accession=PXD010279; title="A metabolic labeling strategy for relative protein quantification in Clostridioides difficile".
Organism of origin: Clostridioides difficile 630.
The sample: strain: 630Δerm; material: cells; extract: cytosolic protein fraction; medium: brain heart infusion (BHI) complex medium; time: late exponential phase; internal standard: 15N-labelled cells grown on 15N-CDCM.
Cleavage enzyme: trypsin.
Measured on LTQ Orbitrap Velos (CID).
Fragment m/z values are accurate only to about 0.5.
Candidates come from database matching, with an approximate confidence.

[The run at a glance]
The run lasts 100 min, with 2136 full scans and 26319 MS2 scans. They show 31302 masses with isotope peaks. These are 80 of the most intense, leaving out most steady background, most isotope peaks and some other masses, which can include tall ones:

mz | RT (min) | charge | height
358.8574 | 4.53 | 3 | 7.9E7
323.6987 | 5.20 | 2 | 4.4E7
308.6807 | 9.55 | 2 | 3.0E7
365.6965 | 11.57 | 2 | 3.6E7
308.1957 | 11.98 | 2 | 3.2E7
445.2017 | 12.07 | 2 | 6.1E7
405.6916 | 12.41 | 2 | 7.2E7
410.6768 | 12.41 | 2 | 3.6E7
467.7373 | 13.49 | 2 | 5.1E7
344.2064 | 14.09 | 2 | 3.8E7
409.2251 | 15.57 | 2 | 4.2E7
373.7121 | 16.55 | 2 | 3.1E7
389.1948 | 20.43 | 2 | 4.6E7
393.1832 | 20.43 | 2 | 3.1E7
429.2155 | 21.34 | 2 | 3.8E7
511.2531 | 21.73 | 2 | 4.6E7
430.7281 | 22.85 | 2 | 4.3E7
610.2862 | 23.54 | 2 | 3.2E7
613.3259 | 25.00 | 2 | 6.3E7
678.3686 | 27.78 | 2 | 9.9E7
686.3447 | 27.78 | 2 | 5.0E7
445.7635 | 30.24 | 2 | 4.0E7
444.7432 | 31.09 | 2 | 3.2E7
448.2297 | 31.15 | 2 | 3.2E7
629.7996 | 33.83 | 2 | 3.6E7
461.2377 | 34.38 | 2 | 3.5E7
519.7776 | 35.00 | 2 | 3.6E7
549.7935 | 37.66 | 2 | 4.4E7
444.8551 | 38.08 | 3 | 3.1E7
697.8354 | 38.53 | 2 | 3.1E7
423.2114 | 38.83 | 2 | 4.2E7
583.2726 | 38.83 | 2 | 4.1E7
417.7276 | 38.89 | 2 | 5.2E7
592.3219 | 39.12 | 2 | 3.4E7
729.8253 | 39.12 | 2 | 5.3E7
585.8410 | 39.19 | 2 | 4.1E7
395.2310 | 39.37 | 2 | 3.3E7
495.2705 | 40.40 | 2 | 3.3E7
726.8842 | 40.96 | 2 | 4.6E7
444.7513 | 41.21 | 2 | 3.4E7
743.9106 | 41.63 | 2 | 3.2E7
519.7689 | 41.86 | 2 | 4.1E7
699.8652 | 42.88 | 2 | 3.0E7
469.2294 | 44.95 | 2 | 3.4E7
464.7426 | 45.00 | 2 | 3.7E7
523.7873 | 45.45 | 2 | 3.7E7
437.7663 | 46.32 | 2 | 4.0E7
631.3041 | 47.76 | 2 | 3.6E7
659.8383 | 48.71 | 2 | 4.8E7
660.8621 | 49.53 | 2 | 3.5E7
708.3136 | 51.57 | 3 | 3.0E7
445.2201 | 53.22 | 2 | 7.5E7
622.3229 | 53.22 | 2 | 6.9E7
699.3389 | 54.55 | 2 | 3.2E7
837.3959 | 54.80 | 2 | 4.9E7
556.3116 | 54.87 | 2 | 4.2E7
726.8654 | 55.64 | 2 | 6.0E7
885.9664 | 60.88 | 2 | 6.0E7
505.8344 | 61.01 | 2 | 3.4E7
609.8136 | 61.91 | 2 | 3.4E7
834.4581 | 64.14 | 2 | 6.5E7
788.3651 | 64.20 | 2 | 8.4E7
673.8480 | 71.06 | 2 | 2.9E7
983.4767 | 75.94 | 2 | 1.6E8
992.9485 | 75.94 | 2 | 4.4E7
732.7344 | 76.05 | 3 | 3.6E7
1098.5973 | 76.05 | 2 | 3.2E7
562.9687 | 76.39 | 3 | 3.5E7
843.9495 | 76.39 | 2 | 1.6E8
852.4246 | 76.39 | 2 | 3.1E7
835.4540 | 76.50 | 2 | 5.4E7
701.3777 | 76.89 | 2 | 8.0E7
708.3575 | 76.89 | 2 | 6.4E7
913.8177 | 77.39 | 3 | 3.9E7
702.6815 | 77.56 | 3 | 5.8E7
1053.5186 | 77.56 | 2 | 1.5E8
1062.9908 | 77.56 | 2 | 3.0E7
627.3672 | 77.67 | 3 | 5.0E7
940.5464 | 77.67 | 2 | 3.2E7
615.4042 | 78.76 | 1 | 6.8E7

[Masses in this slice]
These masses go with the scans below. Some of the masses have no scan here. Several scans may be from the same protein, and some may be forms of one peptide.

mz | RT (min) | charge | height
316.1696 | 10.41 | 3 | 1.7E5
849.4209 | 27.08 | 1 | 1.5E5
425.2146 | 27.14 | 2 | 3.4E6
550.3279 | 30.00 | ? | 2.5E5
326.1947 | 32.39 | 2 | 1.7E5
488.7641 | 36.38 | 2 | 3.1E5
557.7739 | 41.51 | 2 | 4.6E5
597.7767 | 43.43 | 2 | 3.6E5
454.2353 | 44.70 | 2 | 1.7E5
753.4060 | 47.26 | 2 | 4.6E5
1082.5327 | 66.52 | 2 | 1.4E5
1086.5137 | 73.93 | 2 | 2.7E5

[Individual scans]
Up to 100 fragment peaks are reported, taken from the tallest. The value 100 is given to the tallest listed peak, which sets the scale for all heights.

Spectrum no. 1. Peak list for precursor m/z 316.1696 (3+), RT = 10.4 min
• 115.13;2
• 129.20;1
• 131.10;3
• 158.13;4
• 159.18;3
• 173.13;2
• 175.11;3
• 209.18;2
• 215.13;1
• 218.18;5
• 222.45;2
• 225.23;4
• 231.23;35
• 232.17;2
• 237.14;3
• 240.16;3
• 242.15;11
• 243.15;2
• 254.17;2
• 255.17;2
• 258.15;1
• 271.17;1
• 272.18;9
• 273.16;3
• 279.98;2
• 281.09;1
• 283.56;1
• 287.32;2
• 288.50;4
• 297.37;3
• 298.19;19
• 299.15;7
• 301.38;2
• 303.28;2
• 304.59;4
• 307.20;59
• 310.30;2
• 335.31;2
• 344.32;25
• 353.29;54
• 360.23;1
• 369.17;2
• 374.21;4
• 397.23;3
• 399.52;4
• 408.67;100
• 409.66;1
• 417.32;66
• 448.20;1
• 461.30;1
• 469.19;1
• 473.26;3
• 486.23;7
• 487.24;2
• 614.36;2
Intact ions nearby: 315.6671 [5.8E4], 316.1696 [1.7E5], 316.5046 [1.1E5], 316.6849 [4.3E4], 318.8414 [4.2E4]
Leading candidate: IQEDTGKR
Match probability: 99%
Assignments: y1-NH3+ (158.13), y1+ (175.11), y4++ (231.23), b2+ (242.15), y6-H2O++ (344.32), y6++ (353.29), y7++ (417.32), b4+ (486.23), b4+ iso1 (487.24)

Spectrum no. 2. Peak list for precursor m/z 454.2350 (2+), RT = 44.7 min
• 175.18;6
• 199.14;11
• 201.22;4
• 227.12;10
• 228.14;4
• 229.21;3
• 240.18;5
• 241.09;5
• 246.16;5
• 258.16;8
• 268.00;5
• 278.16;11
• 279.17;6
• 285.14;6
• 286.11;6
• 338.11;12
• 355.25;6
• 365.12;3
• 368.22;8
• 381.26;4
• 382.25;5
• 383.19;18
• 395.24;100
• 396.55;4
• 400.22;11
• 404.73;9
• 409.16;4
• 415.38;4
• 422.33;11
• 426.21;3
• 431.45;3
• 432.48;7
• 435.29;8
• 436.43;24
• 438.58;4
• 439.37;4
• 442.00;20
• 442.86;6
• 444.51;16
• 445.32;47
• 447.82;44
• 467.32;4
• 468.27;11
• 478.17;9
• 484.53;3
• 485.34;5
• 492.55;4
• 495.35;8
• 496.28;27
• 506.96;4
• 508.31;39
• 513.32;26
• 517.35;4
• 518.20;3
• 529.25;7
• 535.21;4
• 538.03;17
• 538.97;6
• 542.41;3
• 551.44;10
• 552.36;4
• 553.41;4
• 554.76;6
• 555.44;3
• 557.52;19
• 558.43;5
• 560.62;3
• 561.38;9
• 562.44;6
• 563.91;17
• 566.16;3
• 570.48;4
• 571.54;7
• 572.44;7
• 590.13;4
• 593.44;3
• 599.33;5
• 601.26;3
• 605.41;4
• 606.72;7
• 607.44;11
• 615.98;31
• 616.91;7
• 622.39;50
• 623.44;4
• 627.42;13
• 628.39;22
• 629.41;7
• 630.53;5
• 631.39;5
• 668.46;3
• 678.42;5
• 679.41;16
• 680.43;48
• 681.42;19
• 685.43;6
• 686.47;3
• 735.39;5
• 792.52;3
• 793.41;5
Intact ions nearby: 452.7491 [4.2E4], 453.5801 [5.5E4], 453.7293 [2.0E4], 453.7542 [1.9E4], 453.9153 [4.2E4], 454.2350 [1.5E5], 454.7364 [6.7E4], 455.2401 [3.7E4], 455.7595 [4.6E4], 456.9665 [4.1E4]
Leading candidate: N(deam)GLNIGYR
Match probability: 98%
Assignments: y1+ (175.18), a3+ (258.16), y2+ (338.11), y6++ (368.22), b4-H2O+ (382.25), b4-NH3+ (383.19), y3+ (395.24), b4+ (400.22), prec-H2O++ (445.32), b5-H2O+ (495.35), b5-NH3+ (496.28), y4+ (508.31), b5+ (513.32), y5+ (622.39), y5+ iso1 (623.44), y6+ (735.39), y7+ (792.52)

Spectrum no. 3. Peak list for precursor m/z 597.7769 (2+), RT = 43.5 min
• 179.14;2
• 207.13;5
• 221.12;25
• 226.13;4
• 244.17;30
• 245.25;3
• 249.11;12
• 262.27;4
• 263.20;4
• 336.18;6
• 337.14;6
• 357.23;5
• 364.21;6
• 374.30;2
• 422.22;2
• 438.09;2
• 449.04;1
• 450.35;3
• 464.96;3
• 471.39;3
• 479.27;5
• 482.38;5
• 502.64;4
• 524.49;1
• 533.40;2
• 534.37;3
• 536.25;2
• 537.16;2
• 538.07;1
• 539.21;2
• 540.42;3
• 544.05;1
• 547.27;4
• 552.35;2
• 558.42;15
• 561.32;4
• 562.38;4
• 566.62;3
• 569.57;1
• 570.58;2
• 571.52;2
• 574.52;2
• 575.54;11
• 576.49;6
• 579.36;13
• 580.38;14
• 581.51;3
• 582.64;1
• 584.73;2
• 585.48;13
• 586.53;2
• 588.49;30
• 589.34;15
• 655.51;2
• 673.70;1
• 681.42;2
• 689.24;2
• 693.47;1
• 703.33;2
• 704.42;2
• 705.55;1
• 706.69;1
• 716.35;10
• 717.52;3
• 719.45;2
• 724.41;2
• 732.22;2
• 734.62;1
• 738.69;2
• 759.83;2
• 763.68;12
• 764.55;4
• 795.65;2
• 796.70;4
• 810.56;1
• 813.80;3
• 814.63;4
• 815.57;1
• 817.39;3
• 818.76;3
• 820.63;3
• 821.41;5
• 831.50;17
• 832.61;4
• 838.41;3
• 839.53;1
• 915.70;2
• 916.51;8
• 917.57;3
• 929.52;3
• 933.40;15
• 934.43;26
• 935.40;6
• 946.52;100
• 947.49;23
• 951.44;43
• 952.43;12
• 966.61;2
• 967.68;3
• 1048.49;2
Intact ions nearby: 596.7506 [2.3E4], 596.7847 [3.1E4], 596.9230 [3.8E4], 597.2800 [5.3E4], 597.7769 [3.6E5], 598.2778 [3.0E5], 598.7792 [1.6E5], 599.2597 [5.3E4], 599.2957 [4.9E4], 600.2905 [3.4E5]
Leading candidate: TFDDMNNIPK
Match probability: 99%
Assignments: a2+ (221.12), y2+ (244.17), b2+ (249.11), a3+ (336.18), y3+ (357.23), b3+ (364.21), y4+ (471.39), b4+ (479.27), y9++ (547.27), y5+ (585.48), y5+ iso1 (586.53), y6+ (716.35), y6+ iso1 (717.52), b6+ (724.41), b7-NH3+ (821.41), y7+ (831.50), y7+ iso1 (832.61), b7+ (838.41), b7+ iso1 (839.53), y8-NH3+ (929.52), b8-H2O+ (933.40), b8-NH3+ (934.43), b8-NH3+ iso1 (935.40), y8+ (946.52), y8+ iso1 (947.49), b8+ (951.44), b8+ iso1 (952.43), b9+ (1048.49)

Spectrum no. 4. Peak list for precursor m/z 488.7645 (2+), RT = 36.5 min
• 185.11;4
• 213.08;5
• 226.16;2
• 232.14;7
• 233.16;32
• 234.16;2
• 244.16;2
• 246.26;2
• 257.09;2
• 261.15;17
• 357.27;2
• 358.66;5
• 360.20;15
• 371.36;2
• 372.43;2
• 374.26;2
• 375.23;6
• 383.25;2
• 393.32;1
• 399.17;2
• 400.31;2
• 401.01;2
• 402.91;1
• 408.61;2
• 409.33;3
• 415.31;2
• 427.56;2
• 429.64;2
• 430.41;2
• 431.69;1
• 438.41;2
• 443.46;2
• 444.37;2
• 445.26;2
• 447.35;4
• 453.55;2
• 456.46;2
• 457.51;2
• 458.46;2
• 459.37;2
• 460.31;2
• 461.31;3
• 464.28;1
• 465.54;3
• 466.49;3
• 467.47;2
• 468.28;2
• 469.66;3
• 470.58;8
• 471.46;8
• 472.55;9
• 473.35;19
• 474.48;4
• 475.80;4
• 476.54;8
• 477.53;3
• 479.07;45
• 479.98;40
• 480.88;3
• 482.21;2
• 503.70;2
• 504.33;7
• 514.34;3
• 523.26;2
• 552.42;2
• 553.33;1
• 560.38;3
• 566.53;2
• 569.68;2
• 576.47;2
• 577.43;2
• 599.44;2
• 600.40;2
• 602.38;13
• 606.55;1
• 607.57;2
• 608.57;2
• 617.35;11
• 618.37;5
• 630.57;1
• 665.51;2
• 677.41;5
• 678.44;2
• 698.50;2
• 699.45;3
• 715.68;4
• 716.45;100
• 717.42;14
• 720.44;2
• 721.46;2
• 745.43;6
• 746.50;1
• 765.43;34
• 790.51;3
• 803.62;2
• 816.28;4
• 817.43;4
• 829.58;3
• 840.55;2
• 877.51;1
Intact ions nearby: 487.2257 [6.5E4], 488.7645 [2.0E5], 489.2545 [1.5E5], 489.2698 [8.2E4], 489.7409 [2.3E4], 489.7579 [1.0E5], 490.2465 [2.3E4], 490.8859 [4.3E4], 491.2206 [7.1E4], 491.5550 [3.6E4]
Leading candidate: FINELQGR
Match probability: 99%
Assignments: y2+ (232.14), a2+ (233.16), b2+ (261.15), y3+ (360.20), b3+ (375.23), y4+ (473.35), y4+ iso1 (474.48), b4+ (504.33), b5-H2O+ (599.44), b5-NH3+ (600.40), y5+ (602.38), b5+ (617.35), b5+ iso1 (618.37), y6-NH3+ (699.45), y6+ (716.45), y6+ iso1 (717.42), b6+ (745.43), b6+ iso1 (746.50), y7+ (829.58)

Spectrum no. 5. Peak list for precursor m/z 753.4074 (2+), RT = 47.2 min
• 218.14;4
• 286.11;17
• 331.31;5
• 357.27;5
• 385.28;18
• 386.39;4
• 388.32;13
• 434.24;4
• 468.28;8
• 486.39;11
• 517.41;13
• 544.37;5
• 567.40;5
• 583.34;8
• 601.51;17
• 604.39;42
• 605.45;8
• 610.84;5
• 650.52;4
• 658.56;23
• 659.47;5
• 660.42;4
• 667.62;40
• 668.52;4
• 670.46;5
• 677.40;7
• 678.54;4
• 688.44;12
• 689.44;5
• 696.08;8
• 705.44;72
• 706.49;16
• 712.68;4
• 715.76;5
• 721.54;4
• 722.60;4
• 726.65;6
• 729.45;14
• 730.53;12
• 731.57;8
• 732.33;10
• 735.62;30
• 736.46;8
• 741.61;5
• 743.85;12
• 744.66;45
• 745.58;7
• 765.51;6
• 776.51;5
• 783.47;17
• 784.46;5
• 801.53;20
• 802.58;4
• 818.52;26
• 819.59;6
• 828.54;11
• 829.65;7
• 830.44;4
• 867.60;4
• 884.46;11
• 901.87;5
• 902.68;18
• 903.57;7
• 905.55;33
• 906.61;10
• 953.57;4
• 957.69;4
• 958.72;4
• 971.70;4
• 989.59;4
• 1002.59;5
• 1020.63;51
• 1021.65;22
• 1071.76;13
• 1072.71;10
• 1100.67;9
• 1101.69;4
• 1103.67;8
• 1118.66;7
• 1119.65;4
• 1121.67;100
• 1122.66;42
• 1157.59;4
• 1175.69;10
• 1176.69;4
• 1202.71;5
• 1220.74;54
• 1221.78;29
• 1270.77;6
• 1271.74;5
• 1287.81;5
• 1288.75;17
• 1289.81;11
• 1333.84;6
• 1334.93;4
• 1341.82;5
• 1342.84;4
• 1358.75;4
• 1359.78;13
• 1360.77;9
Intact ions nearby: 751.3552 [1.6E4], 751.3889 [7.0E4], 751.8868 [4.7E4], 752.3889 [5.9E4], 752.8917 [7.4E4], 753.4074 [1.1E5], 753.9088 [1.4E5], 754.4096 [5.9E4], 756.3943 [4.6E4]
Leading candidate: TAIVTDSITSEGLAK
Match probability: 99%
Assignments: y2+ (218.14), b3+ (286.11), y3+ (331.31), a4+ (357.27), b4+ (385.28), b4+ iso1 (386.39), y4+ (388.32), b5-H2O+ (468.28), b5+ (486.39), y5+ (517.41), b6-H2O+ (583.34), b6+ (601.51), y6+ (604.39), y6+ iso1 (605.45), y13-H2O++ (658.56), y13++ (667.62), b7-H2O+ (670.46), b7+ (688.44), b7+ iso1 (689.44), y7+ (705.44), y7+ iso1 (706.49), prec-H2O++ (744.66), b8-H2O+ (783.47), b8-H2O+ iso1 (784.46), b8+ (801.53), b8+ iso1 (802.58), y8+ (818.52), y8+ iso1 (819.59), b9+ (902.68), b9+ iso1 (903.57), y9+ (905.55), y9+ iso1 (906.61), b10+ (989.59), y10-H2O+ (1002.59), y10+ (1020.63), y10+ iso1 (1021.65), b11-H2O+ (1100.67), b11-H2O+ iso1 (1101.69), y11-H2O+ (1103.67), b11+ (1118.66), b11+ iso1 (1119.65), y11+ (1121.67), y11+ iso1 (1122.66), b12-H2O+ (1157.59), b12+ (1175.69), b12+ iso1 (1176.69), y12-H2O+ (1202.71), y12+ (1220.74), y12+ iso1 (1221.78), b13-H2O+ (1270.77), b13-H2O+ iso1 (1271.74), b13+ (1288.75), b13+ iso1 (1289.81), y13+ (1333.84), y13+ iso1 (1334.93), b14-H2O+ (1341.82), b14-H2O+ iso1 (1342.84), b14+ (1359.78), b14+ iso1 (1360.77)

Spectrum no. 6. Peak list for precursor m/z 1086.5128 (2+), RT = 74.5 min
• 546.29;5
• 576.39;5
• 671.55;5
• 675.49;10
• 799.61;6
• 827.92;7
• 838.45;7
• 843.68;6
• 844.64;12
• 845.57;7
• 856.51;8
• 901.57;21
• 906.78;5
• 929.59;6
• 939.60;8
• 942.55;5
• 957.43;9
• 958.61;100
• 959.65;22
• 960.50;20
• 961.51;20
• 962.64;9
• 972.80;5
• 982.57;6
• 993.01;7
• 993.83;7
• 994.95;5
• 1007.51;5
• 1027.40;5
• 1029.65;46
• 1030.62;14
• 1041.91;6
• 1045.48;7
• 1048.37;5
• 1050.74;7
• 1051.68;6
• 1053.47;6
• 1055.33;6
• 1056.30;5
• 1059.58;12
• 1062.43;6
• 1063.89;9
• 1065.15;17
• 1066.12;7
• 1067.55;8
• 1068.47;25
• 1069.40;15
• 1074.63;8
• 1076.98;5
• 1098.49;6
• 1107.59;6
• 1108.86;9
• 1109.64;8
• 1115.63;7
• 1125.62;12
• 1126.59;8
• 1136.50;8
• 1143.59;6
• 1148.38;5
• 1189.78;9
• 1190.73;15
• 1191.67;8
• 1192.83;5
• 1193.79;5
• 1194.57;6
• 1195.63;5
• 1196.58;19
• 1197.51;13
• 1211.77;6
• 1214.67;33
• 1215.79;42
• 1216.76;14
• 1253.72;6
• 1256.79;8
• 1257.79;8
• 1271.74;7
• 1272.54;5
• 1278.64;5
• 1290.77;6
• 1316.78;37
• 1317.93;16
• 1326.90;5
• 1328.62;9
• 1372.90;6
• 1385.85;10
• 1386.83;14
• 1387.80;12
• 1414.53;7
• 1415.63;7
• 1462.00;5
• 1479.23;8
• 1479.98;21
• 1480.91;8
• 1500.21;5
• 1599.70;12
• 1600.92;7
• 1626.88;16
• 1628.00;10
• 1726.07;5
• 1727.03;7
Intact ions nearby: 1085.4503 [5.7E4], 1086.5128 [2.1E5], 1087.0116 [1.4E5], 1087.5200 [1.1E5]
Leading candidate: ESDDVFYTWAGPEVAVASTK
Match probability: 99%
Assignments: b5+ (546.29), y6+ (576.39), y7+ (675.49), b7-H2O+ (838.45), b7+ (856.51), y9+ (901.57), b8-H2O+ (939.60), b8+ (957.43), y10+ (958.61), y10+ iso1 (959.65), y11+ (1029.65), y11+ iso1 (1030.62), a9+ (1115.63), b9-H2O+ (1125.62), b9-H2O+ iso1 (1126.59), b9+ (1143.59), b10-H2O+ (1196.58), b10-H2O+ iso1 (1197.51), b10+ (1214.67), y12+ (1215.79), y12+ iso1 (1216.76), b11+ (1271.74), y13+ (1316.78), y13+ iso1 (1317.93), y15+ (1626.88), y15+ iso1 (1628.00), y16+ (1726.07), y16+ iso1 (1727.03)

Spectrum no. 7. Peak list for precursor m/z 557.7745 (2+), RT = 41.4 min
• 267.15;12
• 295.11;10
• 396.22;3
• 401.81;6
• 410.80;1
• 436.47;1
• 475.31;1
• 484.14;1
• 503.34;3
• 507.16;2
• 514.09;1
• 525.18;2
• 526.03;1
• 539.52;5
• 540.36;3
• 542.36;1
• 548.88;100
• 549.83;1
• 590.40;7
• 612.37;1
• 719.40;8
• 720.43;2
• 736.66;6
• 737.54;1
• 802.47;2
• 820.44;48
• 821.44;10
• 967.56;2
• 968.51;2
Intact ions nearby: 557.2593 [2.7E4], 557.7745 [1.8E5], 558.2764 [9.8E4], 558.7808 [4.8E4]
Leading candidate: FFTESGGLEK
Match probability: 99%
Assignments: a2+ (267.15), b2+ (295.11), b3+ (396.22), y8-H2O++ (401.81), y5+ (503.34), b4+ (525.18), prec-H2O++ (548.88), y6+ (590.40), y7+ (719.40), y7+ iso1 (720.43), y8-H2O+ (802.47), y8+ (820.44)

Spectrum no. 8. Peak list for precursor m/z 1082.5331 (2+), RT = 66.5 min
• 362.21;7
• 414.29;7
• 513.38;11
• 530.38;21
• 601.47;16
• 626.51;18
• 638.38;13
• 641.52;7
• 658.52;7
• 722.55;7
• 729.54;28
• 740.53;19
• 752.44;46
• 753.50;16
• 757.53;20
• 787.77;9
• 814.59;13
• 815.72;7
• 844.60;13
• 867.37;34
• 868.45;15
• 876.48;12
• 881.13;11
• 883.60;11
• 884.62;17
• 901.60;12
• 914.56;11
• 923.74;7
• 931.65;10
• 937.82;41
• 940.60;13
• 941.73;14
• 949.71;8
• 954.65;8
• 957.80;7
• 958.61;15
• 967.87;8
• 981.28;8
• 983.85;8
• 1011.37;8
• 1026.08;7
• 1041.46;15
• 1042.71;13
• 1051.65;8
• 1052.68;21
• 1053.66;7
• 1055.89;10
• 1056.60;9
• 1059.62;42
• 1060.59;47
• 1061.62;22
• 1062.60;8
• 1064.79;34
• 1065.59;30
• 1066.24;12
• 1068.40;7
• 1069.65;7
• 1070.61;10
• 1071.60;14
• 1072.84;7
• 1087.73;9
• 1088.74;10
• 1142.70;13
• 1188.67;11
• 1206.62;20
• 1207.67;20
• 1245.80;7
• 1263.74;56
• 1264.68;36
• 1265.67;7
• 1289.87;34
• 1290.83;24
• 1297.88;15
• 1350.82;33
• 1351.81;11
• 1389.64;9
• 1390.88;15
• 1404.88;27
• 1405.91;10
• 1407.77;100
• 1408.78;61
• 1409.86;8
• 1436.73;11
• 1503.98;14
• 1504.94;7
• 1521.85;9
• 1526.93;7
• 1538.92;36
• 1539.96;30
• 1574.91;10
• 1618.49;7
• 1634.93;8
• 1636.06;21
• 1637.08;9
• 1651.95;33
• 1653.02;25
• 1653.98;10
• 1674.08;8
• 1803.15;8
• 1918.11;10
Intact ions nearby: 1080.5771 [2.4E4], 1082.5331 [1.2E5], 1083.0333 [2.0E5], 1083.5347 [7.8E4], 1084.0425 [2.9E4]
Leading candidate: VSNLVLMGSGEPLDNFENTK
Match probability: 99%
Assignments: y3+ (362.21), b4+ (414.29), b5+ (513.38), b6+ (626.51), y5+ (638.38), a7+ (729.54), b7-NH3+ (740.53), y6+ (752.44), y6+ iso1 (753.50), b7+ (757.53), b8+ (814.59), b8+ iso1 (815.72), y7+ (867.37), y7+ iso1 (868.45), b9-H2O+ (883.60), b9-NH3+ (884.62), b9+ (901.60), y17-H2O++ (923.74), b10-H2O+ (940.60), b10-NH3+ (941.73), b10+ (958.61), y9-H2O+ or a11+ (1059.62), y9-NH3+ (1060.59), y9-NH3+ iso1 (1061.62), b11-H2O+ (1069.65), b11-NH3+ (1070.61), b11+ (1087.73), y10-H2O+ (1188.67), y10+ (1206.62), y11-H2O+ (1245.80), y11+ (1263.74), y11+ iso1 (1264.68), b13+ (1297.88), y12+ (1350.82), y12+ iso1 (1351.81), y13+ (1407.77), y13+ iso1 (1408.78), y14-NH3+ (1521.85), b15+ (1526.93), y14+ (1538.92), y14+ iso1 (1539.96), y15-NH3+ (1634.93), y15+ (1651.95), y15+ iso1 (1653.02), b16+ (1674.08), b17+ (1803.15)

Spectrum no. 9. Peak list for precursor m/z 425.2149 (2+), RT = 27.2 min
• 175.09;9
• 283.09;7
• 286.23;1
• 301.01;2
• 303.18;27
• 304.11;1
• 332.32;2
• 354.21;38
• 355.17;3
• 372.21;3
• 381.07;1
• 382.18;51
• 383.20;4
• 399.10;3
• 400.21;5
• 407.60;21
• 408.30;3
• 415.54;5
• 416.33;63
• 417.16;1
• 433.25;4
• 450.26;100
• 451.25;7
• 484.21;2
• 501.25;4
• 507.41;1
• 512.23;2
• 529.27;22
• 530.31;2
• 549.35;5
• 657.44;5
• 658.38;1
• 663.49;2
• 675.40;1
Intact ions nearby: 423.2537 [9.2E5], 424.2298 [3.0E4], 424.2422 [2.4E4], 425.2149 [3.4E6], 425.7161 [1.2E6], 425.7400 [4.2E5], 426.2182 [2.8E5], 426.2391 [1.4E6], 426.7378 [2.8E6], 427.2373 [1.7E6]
Leading candidate: EGNVFQR
Match probability: 99%
Assignments: y1+ (175.09), b3-H2O+ (283.09), y2+ (303.18), y5++ (332.32), a4+ (372.21), b4-H2O+ (382.18), b4+ (400.21), prec-H2O++ (416.33), y3-NH3+ (433.25), y3+ (450.26), y3+ iso1 (451.25), b5-H2O+ (529.27), y4+ (549.35), b6-H2O+ (657.44), y5+ (663.49), b6+ (675.40)

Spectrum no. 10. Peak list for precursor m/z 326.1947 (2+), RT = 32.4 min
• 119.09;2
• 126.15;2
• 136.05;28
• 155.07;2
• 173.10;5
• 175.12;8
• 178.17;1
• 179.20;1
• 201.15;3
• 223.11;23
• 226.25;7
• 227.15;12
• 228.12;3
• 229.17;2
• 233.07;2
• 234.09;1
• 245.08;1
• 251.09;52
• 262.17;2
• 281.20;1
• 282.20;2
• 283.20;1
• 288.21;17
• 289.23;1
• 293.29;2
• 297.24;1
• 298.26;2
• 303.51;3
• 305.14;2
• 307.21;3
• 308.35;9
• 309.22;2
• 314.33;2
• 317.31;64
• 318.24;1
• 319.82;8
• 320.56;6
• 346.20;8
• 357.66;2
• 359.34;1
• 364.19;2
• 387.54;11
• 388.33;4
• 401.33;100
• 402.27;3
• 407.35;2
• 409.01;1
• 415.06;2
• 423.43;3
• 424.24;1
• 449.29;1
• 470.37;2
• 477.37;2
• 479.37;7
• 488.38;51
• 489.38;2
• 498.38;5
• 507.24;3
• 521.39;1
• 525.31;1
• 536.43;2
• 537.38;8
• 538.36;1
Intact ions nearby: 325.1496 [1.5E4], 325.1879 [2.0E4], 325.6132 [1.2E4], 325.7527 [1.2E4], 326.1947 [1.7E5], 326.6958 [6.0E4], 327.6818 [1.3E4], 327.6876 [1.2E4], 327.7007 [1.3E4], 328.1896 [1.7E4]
Leading candidate: no confident match

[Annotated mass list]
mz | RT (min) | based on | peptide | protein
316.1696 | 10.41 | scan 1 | IQEDTGKR | rlmN
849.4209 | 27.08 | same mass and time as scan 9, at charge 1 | EGNVFQR | Membrane protein (Q186X8)
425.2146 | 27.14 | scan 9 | EGNVFQR | Membrane protein (Q186X8)
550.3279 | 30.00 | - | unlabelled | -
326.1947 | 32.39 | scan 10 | unlabelled | -
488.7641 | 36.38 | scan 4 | FINELQGR | Phosphohexomutase (Q185J2)
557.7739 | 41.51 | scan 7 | FFTESGGLEK | Phosphohexomutase (Q185J2)
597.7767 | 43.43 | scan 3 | TFDDMNNIPK | rlmN
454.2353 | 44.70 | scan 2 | N(deam)GLNIGYR | rlmN
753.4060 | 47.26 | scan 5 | TAIVTDSITSEGLAK | Phosphohexomutase (Q185J2)
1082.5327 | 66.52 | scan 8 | VSNLVLMGSGEPLDNFENTK | rlmN
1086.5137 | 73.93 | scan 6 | ESDDVFYTWAGPEVAVASTK | glmS

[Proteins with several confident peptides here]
- Scans 1, 2, 3 and 8: 4 peptides of Probable dual-specificity RNA methyltransferase RlmN (rlmN, Q182S0). These scans cover residues 43-52, 144-171 and 181-188 of its 343 residues.
- Scans 4, 5 and 7: 3 peptides of Phosphohexomutase (CD630_23180, Q185J2). These scans cover residues 124-133 and 300-322 of its 500 residues.